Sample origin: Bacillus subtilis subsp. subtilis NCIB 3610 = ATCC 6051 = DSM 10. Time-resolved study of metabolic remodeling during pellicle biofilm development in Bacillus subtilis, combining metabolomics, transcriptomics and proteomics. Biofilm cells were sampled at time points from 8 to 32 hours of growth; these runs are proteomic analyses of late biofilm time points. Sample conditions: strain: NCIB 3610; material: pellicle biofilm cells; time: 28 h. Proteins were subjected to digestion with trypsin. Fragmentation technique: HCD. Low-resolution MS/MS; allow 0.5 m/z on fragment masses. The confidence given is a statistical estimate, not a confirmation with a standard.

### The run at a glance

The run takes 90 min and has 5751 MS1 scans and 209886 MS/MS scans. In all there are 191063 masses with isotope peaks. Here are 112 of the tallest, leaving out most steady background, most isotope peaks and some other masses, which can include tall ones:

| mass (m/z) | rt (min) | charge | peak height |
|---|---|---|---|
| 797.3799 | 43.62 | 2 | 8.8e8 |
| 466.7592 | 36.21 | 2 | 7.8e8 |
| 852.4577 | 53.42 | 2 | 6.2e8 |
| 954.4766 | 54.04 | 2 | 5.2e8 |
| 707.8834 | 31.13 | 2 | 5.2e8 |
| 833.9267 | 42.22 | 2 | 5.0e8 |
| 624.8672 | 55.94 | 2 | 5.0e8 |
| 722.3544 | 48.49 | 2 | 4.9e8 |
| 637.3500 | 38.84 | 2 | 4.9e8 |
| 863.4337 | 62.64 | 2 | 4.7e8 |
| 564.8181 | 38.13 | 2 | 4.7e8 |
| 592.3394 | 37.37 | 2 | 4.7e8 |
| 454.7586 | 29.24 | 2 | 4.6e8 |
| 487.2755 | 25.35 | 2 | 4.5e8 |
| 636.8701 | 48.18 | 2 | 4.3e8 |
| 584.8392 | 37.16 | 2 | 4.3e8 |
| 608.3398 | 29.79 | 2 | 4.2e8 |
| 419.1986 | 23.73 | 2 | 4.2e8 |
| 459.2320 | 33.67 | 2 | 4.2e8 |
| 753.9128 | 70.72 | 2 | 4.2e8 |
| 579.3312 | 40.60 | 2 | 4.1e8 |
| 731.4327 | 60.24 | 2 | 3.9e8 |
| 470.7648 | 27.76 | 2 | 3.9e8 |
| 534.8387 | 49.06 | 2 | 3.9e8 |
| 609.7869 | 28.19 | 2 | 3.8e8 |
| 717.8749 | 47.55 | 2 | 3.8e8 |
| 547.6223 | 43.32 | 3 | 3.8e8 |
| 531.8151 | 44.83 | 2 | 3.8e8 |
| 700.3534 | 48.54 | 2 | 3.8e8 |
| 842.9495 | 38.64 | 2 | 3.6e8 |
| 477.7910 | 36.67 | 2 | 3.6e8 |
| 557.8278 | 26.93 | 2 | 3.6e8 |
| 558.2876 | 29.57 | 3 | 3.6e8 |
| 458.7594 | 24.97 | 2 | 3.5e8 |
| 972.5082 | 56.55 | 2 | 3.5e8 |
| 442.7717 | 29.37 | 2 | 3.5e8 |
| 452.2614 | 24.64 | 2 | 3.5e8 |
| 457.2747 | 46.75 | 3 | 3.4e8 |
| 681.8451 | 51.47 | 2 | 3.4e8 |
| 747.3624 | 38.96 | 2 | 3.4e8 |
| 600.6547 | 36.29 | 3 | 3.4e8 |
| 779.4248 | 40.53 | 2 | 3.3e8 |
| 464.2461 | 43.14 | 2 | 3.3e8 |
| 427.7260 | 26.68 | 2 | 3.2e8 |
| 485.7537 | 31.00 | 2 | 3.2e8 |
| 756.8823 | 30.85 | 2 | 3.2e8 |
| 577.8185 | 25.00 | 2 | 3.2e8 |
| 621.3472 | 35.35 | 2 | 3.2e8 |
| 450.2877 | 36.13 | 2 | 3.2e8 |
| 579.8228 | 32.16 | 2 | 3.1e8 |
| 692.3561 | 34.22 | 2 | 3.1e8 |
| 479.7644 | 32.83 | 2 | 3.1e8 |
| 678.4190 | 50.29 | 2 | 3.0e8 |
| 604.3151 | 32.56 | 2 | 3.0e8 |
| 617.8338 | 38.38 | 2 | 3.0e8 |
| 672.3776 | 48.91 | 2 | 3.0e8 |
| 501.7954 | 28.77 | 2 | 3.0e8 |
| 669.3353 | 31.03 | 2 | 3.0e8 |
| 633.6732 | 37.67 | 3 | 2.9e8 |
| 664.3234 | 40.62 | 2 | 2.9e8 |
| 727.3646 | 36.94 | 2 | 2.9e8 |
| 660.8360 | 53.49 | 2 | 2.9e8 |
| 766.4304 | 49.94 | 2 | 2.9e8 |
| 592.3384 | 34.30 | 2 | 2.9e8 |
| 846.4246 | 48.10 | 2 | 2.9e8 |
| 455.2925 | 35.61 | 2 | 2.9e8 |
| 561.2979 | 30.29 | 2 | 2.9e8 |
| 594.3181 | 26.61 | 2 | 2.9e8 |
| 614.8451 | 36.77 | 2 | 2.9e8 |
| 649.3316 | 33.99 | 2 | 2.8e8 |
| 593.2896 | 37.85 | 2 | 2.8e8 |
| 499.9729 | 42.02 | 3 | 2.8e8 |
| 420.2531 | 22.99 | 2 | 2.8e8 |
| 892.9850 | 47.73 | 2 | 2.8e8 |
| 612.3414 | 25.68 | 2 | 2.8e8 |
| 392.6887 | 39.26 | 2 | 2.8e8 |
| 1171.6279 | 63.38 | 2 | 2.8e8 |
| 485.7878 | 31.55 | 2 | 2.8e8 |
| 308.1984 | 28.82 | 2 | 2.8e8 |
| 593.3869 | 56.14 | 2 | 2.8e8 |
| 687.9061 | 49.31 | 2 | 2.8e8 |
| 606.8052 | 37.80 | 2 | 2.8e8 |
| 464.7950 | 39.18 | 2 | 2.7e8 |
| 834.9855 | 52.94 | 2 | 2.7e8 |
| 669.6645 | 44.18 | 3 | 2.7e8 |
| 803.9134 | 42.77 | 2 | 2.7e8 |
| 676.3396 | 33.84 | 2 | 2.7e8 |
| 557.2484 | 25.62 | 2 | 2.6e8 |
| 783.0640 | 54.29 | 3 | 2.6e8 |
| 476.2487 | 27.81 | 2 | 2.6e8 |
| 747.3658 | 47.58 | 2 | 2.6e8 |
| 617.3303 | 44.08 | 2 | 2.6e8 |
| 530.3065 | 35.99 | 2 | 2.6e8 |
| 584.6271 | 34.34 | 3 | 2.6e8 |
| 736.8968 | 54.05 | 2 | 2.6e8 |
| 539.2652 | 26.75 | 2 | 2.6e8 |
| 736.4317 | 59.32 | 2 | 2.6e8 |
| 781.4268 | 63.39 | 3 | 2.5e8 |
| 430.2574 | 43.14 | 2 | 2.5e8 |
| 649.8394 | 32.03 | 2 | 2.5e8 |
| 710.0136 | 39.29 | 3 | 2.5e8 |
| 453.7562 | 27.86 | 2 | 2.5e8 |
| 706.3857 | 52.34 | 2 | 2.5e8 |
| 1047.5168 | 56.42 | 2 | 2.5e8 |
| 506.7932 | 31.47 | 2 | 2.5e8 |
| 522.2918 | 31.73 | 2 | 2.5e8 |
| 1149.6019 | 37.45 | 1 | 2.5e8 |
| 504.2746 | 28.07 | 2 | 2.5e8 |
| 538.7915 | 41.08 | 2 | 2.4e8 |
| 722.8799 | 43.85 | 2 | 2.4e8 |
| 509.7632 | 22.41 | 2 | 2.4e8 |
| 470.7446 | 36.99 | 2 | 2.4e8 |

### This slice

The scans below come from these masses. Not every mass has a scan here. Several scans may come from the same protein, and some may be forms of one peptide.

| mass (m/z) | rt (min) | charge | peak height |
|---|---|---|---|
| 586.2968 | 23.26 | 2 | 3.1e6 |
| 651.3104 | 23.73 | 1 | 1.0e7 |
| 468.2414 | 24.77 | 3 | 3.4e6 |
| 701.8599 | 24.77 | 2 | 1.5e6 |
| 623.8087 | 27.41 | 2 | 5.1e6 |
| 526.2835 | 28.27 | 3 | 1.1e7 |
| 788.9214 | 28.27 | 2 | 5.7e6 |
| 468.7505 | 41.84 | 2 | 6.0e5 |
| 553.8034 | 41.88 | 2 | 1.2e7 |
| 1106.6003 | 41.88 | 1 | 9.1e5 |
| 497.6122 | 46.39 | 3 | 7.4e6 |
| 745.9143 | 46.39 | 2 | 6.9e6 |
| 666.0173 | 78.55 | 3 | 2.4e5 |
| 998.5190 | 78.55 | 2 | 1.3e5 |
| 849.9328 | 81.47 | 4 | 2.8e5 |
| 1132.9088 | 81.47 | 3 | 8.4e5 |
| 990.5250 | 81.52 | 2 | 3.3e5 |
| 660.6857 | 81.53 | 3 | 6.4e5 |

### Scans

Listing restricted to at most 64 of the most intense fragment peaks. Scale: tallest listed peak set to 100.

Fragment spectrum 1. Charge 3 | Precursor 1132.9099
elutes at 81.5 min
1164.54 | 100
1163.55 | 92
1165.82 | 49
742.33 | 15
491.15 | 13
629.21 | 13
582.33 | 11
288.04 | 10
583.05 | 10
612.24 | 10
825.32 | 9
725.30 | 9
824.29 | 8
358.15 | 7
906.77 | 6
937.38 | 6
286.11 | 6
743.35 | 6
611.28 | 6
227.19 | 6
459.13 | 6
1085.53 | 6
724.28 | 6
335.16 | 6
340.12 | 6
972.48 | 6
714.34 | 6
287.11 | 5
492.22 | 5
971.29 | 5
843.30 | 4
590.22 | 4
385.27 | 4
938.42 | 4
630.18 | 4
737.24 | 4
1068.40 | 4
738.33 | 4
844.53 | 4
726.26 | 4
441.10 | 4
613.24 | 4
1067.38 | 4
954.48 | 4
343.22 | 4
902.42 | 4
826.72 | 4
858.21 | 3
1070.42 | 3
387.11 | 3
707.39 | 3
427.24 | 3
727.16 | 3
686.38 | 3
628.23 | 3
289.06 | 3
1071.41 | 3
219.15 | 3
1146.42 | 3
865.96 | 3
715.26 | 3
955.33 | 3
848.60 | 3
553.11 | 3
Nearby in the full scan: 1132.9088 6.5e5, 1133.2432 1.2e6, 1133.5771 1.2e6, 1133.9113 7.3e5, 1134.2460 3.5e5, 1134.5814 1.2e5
Putative IDs:
  ATNATGLITELDQVTDSVFASVPELSFVGVC(+57.02)R	0.90
Interpreted peaks: 335.16: y2, 491.15: y4, 590.22: y5, 737.24: y6, 824.29: y7, 937.38: y8, 1163.55: y10, 582.33: y10++, 358.15: b4, 459.13: b5, 629.21: b7, 742.33: b8, 843.30: b9, 972.48: b10, 1085.53: b11, 865.96: b17++, 1165.82: b23++, 340.12: b4-H2O, 441.10: b5-H2O, 611.28: b7-H2O, 612.24: b7-NH3, 724.28: b8-H2O, 725.30: b8-NH3, 825.32: b9-H2O, 954.48: b10-H2O, 492.22: y4 13C, 613.24: b7-NH3 13C, 630.18: b7 13C, 726.26: b8-NH3 13C, 743.35: b8 13C, 938.42: y8 13C

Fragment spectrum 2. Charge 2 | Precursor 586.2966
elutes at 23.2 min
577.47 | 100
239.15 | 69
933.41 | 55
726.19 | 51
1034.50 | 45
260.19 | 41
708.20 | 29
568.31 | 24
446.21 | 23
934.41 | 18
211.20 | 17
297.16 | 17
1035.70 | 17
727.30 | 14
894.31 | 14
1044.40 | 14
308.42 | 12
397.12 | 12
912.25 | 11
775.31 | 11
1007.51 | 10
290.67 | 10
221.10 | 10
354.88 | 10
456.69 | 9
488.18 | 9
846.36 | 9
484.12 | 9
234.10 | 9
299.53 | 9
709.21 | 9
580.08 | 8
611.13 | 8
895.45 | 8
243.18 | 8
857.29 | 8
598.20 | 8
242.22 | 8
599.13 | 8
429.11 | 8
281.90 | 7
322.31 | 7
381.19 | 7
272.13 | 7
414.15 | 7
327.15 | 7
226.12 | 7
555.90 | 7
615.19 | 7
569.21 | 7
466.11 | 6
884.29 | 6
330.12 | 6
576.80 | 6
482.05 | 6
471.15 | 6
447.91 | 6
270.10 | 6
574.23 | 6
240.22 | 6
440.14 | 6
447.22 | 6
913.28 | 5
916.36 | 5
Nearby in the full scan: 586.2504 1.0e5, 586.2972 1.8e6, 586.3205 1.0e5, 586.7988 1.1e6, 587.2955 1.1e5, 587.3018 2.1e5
Putative IDs:
  HTSASNQWLK	0.99
Interpreted peaks: 260.19: y2, 446.21: y3, 574.23: y4, 775.31: y6, 846.36: y7, 933.41: y8, 1034.50: y9, 239.15: b2, 397.12: b4, 484.12: b5, 598.20: b6, 299.53: b6++, 726.19: b7, 912.25: b8, 456.69: b8++, 242.22: y2-H2O, 243.18: y2-NH3, 429.11: y3-NH3, 916.36: y8-NH3, 221.10: b2-H2O, 466.11: b5-H2O, 708.20: b7-H2O, 894.31: b8-H2O, 1007.51: b9-H2O, 211.20: a2, 577.47: p-H2O++, 447.22: y3 13C, 727.30: b7 13C, 895.45: b8-H2O 13C, 913.28: b8 13C, 934.41: y8 13C, 1035.70: y9 13C

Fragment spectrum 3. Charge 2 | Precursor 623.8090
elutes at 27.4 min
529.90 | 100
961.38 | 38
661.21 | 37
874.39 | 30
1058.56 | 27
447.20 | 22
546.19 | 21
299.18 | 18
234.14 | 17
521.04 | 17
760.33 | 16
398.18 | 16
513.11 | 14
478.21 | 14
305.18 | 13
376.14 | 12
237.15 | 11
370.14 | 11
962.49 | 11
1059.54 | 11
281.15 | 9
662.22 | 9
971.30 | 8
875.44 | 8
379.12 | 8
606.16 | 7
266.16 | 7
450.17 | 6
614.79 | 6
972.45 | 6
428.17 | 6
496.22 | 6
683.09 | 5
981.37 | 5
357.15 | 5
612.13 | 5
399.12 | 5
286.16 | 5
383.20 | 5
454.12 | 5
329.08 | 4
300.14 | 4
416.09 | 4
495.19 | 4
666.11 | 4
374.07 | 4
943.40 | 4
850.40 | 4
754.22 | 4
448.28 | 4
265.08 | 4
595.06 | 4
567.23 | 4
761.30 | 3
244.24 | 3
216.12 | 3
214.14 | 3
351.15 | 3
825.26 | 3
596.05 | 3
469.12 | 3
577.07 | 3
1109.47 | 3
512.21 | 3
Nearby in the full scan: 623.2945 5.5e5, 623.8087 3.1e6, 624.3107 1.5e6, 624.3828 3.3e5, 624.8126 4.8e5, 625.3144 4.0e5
Putative IDs:
  GMPSNVDVAAASK	0.99
Interpreted peaks: 234.14: y2, 305.18: y3, 376.14: y4, 447.20: y5, 546.19: y6, 661.21: y7, 760.33: y8, 874.39: y9, 961.38: y10, 1058.56: y11, 529.90: y11++, 286.16: b3, 216.12: y2-H2O, 943.40: y10-H2O, 469.12: b5-H2O, 683.09: b7-H2O, 614.79: p-H2O++, 448.28: y5 13C, 662.22: y7 13C, 761.30: y8 13C, 875.44: y9 13C, 962.49: y10 13C, 1059.54: y11 13C

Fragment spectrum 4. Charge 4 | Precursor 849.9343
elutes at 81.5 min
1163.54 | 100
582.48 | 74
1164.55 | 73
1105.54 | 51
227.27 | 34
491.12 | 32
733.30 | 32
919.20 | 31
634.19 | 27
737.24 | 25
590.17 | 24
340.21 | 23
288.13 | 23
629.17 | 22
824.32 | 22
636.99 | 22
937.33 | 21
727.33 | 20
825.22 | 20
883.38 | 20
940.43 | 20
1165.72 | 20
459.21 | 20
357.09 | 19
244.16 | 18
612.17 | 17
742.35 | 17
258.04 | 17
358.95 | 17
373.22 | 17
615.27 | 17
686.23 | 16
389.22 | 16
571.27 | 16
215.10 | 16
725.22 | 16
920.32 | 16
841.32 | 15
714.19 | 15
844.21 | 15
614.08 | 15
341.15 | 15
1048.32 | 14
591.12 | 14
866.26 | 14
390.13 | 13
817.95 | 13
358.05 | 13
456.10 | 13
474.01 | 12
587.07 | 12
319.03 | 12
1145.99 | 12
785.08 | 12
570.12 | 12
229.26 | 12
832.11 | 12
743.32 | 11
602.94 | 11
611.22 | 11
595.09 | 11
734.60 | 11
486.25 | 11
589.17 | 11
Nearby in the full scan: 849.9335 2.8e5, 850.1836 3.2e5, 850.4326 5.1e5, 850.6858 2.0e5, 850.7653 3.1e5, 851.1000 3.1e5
The same neutral mass as scan 1, in a different charge state and at about the same time. Recurring here: that scan's b8, y4, y5, y6, y7, y8, y10 and y10++.
Putative IDs:
  ATNATGLITELDQVTDSVFASVPELSFVGVC(+57.02)R	0.90
Interpreted peaks: 491.12: y4, 590.17: y5, 737.24: y6, 824.32: y7, 937.33: y8, 1163.54: y10, 582.48: y10++, 459.21: b5, 629.17: b7, 742.35: b8, 611.22: b7-H2O, 612.17: b7-NH3, 725.22: b8-NH3, 1164.55: y10 13C

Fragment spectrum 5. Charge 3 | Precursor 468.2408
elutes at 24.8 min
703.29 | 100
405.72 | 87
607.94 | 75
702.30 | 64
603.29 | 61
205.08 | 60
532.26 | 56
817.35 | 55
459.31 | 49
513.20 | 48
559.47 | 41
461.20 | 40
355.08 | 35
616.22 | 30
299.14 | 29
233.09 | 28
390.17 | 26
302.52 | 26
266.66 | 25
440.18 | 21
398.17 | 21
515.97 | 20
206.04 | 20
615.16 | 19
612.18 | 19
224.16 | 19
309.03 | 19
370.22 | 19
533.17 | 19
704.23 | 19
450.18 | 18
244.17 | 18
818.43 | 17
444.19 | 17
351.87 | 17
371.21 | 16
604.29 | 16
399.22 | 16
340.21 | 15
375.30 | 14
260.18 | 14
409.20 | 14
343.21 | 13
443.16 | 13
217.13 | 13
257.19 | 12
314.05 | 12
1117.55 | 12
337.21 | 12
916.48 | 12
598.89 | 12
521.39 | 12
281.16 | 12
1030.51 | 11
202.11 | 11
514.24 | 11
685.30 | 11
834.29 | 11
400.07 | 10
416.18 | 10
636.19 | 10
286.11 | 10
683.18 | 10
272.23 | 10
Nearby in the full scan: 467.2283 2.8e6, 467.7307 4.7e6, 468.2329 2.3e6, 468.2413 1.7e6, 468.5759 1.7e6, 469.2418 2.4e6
Compared with scan 3, this peptide measures about 156.10 Da heavier. Moved by the same mass: scan 3's y2 to 390.17 (y3 here), y3 to 461.20 (y4 here), y4 to 532.26 (y5 here), y5 to 603.29 (y6 here), y6 to 702.30 (y7 here).
Putative IDs:
  GMPSNVDVAAASKR	0.99
Interpreted peaks: 390.17: y3, 461.20: y4, 532.26: y5, 266.66: y5++, 603.29: y6, 702.30: y7, 351.87: y7++, 817.35: y8, 409.20: y8++, 916.48: y9, 1030.51: y10, 515.97: y10++, 1117.55: y11, 559.47: y11++, 607.94: y12++, 405.72: y12+++, 443.16: y4-H2O, 444.19: y4-NH3, 685.30: y7-NH3, 355.08: b4-H2O, 683.18: b7-H2O, 286.11: b3 or y2-NH3, 533.17: y5 13C, 604.29: y6 13C, 818.43: y8 13C

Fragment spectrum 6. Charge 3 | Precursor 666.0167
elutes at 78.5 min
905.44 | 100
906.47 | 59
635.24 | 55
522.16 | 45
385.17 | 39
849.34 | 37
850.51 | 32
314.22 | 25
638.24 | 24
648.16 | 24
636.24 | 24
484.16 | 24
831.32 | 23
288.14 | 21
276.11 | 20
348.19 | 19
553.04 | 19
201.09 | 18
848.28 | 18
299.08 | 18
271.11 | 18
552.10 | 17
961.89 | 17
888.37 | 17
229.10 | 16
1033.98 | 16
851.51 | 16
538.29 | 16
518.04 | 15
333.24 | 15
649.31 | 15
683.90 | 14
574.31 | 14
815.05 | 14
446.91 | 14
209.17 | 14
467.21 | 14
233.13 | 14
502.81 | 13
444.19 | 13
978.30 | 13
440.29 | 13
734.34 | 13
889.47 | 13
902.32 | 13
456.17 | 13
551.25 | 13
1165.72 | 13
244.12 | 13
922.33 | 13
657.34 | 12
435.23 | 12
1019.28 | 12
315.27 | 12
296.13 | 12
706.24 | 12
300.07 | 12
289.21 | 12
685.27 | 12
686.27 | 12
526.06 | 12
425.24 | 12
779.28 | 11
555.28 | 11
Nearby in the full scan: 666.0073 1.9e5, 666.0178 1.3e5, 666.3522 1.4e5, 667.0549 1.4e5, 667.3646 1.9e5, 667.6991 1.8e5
Putative IDs:
  NAQAVAEM(+15.99)FIGNVISFLR	0.99
Interpreted peaks: 288.14: y2, 435.23: y3, 522.16: y4, 635.24: y5, 734.34: y6, 848.28: y7, 905.44: y8, 1165.72: y10, 314.22: b3, 385.17: b4, 484.16: b5, 555.28: b6, 831.32: b8, 978.30: b9, 271.11: y2-NH3, 888.37: y8-NH3, 296.13: b3-H2O, 467.21: b5-NH3, 636.24: y5 13C, 906.47: y8 13C

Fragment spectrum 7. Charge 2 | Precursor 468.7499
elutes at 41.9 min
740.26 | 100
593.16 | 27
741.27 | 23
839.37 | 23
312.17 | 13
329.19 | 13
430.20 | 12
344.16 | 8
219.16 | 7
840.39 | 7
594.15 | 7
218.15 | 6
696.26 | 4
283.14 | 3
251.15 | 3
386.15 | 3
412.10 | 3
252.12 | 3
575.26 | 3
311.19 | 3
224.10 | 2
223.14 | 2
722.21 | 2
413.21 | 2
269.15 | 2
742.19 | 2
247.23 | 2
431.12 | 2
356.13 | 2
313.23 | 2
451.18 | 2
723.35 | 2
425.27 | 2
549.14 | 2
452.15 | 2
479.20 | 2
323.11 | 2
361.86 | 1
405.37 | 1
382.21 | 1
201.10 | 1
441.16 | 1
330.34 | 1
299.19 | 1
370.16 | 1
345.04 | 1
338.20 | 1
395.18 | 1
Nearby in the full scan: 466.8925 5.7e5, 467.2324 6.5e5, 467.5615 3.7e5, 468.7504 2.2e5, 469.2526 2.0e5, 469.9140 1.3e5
Putative IDs:
  PVFYTPGR	0.99
Interpreted peaks: 329.19: y3, 430.20: y4, 593.16: y5, 740.26: y6, 839.37: y7, 344.16: b3, 311.19: y3-H2O, 312.17: y3-NH3, 412.10: y4-H2O, 575.26: y5-H2O, 431.12: y4 13C, 594.15: y5 13C, 741.27: y6 13C, 840.39: y7 13C

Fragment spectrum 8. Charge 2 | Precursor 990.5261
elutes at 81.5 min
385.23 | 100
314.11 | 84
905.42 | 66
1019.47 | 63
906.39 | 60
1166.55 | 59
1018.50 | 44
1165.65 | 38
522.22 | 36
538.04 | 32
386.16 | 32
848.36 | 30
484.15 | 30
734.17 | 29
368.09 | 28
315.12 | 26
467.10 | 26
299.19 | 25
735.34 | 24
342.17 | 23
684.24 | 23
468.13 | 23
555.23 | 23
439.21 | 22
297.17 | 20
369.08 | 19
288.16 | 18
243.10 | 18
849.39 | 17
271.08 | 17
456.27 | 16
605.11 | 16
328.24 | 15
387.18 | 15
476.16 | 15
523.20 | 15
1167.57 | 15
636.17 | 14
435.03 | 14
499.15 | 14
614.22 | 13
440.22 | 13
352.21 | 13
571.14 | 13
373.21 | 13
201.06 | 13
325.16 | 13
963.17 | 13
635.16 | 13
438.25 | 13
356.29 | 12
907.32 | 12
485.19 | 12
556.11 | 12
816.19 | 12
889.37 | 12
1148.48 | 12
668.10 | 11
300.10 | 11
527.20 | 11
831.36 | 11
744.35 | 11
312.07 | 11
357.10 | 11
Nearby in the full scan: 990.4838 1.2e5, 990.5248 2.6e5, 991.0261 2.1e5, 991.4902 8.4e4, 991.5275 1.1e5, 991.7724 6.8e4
Against scan 6, this peptide measures about 15.99 Da lighter. Shared peaks include that scan's b4, b5, b6, y2, y4, y7, y8 and y10.
Putative IDs:
  NAQAVAEMFIGNVISFLR	0.99
Interpreted peaks: 288.16: y2, 522.22: y4, 848.36: y7, 905.42: y8, 1018.50: y9, 1165.65: y10, 314.11: b3, 385.23: b4, 484.15: b5, 555.23: b6, 684.24: b7, 271.08: y2-NH3, 831.36: y7-NH3, 368.09: b4-NH3, 467.10: b5-NH3, 456.27: a5, 527.20: a6, 386.16: b4 13C, 485.19: b5 13C, 523.20: y4 13C, 849.39: y7 13C

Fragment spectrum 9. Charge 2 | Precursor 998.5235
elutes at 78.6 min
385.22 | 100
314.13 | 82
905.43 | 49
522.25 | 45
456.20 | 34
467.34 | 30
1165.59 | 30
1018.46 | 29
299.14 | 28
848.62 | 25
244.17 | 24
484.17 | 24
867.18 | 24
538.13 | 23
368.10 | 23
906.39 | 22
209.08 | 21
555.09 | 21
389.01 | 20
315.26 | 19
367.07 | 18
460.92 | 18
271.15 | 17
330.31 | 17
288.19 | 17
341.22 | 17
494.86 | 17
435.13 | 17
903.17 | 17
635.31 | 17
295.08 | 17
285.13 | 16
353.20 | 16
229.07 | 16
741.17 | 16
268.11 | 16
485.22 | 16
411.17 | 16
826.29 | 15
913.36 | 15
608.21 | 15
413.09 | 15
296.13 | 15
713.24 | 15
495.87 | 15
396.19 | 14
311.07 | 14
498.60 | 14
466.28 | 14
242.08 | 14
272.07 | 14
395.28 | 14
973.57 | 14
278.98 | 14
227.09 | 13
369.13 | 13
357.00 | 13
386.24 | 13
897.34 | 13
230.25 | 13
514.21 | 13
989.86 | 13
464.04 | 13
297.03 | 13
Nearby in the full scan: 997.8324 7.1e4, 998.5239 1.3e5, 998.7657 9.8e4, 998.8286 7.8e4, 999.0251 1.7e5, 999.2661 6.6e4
The same neutral mass as scan 6, in a different charge state and at about the same time. Recurring here: scan 6's b5, b6, y2, y3, y4, y5, y8 and y10.
Putative IDs:
  NAQAVAEM(+15.99)FIGNVISFLR	0.99
Interpreted peaks: 288.19: y2, 435.13: y3, 522.25: y4, 635.31: y5, 905.43: y8, 1018.46: y9, 1165.59: y10, 314.13: b3, 385.22: b4, 484.17: b5, 555.09: b6, 271.15: y2-NH3, 367.07: b4-H2O, 368.10: b4-NH3, 466.28: b5-H2O, 538.13: b6-NH3, 456.20: a5, 386.24: b4 13C, 906.39: y8 13C

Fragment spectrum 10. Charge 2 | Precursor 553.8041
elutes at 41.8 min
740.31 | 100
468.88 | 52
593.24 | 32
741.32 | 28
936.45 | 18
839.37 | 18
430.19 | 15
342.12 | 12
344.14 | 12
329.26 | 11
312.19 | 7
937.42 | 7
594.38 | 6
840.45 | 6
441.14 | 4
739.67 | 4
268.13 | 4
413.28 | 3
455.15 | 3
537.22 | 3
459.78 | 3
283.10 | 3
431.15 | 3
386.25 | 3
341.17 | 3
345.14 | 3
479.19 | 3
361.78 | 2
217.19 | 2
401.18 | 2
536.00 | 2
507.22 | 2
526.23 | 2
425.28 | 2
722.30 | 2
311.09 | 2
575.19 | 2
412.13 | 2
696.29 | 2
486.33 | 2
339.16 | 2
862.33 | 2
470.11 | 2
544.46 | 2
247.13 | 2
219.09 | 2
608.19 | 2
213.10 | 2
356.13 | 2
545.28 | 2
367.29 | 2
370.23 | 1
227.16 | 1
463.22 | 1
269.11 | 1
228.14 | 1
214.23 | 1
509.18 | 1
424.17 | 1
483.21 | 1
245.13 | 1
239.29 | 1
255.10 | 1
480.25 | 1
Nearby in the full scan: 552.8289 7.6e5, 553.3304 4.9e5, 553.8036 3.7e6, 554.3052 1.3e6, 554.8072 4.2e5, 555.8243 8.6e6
Compared with scan 7, the neutral mass is about 170.11 Da heavier. The two peak together, so the shorter may have broken off the longer in the ion source. Shared peaks include scan 7's y3, y4, y5, y6 and y7.
Putative IDs:
  GIPVFYTPGR	0.99
Interpreted peaks: 329.26: y3, 430.19: y4, 593.24: y5, 740.31: y6, 839.37: y7, 936.45: y8, 468.88: y8++, 268.13: b3, 311.09: y3-H2O, 312.19: y3-NH3, 722.30: y6-H2O, 431.15: y4 13C, 594.38: y5 13C, 741.32: y6 13C, 840.45: y7 13C, 937.42: y8 13C

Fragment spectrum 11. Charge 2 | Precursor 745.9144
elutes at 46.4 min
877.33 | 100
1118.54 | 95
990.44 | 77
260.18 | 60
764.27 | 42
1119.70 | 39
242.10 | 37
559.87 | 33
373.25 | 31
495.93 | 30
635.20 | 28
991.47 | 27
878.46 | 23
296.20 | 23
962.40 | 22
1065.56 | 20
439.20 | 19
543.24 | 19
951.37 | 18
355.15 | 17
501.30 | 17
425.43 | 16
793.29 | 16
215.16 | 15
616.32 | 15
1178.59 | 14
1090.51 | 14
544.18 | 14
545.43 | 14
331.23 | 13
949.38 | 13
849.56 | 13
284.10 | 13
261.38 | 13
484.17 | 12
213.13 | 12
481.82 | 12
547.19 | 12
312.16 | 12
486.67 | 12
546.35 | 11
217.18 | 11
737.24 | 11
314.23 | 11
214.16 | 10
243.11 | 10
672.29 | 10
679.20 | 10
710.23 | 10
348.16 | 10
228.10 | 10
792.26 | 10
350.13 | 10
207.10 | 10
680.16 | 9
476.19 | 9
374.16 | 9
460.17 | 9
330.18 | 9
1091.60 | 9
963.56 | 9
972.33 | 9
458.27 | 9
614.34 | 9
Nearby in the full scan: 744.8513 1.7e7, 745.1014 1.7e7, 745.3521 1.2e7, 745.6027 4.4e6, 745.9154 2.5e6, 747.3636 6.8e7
Putative IDs:
  AYREDELIQLLK	0.99
Interpreted peaks: 260.18: y2, 373.25: y3, 501.30: y4, 614.34: y5, 635.20: b5, 764.27: b6, 877.33: b7, 990.44: b8, 495.93: b8++, 1118.54: b9, 559.87: b9++, 242.10: y2-H2O, 207.10: a2, 1090.51: a9, 878.46: b7 13C, 991.47: b8 13C, 1119.70: b9 13C

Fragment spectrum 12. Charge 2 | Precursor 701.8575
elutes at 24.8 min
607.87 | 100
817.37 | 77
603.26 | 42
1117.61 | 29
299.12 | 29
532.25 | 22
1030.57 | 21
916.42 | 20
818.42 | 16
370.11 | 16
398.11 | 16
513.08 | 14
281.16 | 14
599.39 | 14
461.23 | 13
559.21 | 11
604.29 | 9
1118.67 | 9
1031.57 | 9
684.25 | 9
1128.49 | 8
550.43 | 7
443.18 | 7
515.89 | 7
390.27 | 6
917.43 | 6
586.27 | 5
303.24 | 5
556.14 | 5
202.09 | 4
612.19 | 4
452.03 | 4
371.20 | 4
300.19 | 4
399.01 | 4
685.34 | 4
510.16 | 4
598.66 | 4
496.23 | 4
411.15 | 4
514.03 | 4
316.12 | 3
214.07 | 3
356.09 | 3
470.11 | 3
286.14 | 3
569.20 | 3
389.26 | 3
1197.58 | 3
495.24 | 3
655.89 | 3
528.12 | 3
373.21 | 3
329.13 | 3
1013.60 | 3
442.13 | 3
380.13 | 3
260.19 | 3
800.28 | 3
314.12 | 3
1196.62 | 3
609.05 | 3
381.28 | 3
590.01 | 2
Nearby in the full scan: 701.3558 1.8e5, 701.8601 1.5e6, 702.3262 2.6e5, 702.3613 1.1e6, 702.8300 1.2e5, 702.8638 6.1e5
Same neutral mass as scan 5, in a different charge state and at about the same time. Shared peaks include scan 5's y6, y8, y9, y10, y10++, y11, y11++ and y12++.
Putative IDs:
  GMPSNVDVAAASKR	0.99
Interpreted peaks: 303.24: y2, 390.27: y3, 461.23: y4, 532.25: y5, 603.26: y6, 817.37: y8, 916.42: y9, 1030.57: y10, 515.89: y10++, 1117.61: y11, 559.21: y11++, 607.87: y12++, 800.28: b8, 443.18: y4-H2O, 1196.62: y12-H2O, 1197.58: y12-NH3, 470.11: b5-NH3, 569.20: b6-NH3, 684.25: b7-NH3, 604.29: y6 13C, 818.42: y8 13C, 917.43: y9 13C, 1031.57: y10 13C, 1118.67: y11 13C

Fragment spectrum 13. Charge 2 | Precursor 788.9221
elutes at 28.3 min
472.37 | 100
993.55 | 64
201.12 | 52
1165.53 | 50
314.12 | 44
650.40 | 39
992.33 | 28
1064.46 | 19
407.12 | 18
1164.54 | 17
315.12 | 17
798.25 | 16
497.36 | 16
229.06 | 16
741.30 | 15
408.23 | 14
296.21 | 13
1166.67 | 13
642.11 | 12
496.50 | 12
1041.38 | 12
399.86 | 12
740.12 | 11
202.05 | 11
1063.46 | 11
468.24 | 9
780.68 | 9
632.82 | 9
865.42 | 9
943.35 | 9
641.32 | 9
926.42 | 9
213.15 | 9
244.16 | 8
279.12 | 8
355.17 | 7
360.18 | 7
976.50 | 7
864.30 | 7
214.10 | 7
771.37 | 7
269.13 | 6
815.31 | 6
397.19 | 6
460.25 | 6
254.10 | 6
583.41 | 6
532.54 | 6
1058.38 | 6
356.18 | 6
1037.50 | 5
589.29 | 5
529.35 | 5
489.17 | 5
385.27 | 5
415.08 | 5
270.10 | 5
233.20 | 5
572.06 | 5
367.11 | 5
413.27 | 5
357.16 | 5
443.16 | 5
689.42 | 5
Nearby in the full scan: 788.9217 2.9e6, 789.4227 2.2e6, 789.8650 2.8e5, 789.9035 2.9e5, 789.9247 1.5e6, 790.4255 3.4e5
Putative IDs:
  TVLVTAPYNEEGRK	0.99
Interpreted peaks: 360.18: y3, 489.17: y4, 992.33: y8, 1063.46: y9, 1164.54: y10, 632.82: y11++, 201.12: b2, 314.12: b3, 413.27: b4, 296.21: b3-H2O, 385.27: a4

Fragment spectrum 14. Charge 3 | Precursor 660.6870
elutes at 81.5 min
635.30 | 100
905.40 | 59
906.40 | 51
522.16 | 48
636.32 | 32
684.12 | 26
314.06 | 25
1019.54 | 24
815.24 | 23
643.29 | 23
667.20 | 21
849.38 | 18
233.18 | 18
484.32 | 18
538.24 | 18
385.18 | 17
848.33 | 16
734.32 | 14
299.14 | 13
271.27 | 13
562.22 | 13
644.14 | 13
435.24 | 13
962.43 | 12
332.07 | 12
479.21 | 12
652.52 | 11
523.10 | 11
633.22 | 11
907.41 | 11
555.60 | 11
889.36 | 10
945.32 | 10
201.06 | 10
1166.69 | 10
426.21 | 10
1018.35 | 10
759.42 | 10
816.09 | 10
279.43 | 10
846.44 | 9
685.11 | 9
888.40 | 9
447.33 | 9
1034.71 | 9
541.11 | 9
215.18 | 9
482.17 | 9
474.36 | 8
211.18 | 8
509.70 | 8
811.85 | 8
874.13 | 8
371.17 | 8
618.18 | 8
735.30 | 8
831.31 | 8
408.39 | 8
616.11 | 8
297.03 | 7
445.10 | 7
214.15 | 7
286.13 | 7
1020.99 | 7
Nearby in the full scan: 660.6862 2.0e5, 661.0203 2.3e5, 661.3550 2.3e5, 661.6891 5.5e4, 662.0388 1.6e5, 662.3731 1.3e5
The same neutral mass as scan 8, at another charge and at about the same time. Shared peaks include that scan's b3, b4, b5, b7, y4, y7, y8 and y9.
Putative IDs:
  NAQAVAEMFIGNVISFLR	0.99
Interpreted peaks: 435.24: y3, 522.16: y4, 635.30: y5, 734.32: y6, 848.33: y7, 905.40: y8, 1018.35: y9, 509.70: y9++, 314.06: b3, 385.18: b4, 484.32: b5, 684.12: b7, 815.24: b8, 408.39: b8++, 962.43: b9, 482.17: b9++, 618.18: y5-NH3, 831.31: y7-NH3, 888.40: y8-NH3, 297.03: b3-NH3, 667.20: b7-NH3, 286.13: a3, 538.24: b10++ or b6-NH3, 523.10: y4 13C, 636.32: y5 13C, 685.11: b7 13C, 735.30: y6 13C, 816.09: b8 13C

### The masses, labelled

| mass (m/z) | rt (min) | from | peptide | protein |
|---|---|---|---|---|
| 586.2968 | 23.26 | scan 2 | HTSASNQWLK | yoaD |
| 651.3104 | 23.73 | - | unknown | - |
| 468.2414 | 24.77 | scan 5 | GMPSNVDVAAASKR | yoaD |
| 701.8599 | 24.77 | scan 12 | GMPSNVDVAAASKR | yoaD |
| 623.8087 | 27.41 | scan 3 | GMPSNVDVAAASK | yoaD |
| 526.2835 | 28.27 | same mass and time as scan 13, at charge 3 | TVLVTAPYNEEGRK | yoaD |
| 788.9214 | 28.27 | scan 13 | TVLVTAPYNEEGRK | yoaD |
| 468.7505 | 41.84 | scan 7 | PVFYTPGR | yoaD |
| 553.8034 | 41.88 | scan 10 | GIPVFYTPGR | yoaD |
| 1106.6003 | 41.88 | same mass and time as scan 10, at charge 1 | GIPVFYTPGR | yoaD |
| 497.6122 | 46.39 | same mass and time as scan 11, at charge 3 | AYREDELIQLLK | yoaD |
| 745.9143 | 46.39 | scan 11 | AYREDELIQLLK | yoaD |
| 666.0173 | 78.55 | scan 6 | NAQAVAEM(+15.99)FIGNVISFLR | yoaD |
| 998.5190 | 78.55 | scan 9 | NAQAVAEM(+15.99)FIGNVISFLR | yoaD |
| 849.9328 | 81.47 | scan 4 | ATNATGLITELDQVTDSVFASVPELSFVGVC(+57.02)R | yoaD |
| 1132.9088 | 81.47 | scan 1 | ATNATGLITELDQVTDSVFASVPELSFVGVC(+57.02)R | yoaD |
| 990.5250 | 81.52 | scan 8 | NAQAVAEMFIGNVISFLR | yoaD |
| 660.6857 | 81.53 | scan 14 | NAQAVAEMFIGNVISFLR | yoaD |

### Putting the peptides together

- Scans 1, 2, 3, 4, 5, 6, 7, 8, 9, 10, 11, 12, 13 and 14: 9 peptides of Putative 2-hydroxyacid dehydrogenase YoaD (yoaD, O34815). These scans cover residues 13-26 and 46-141 of its 344 residues.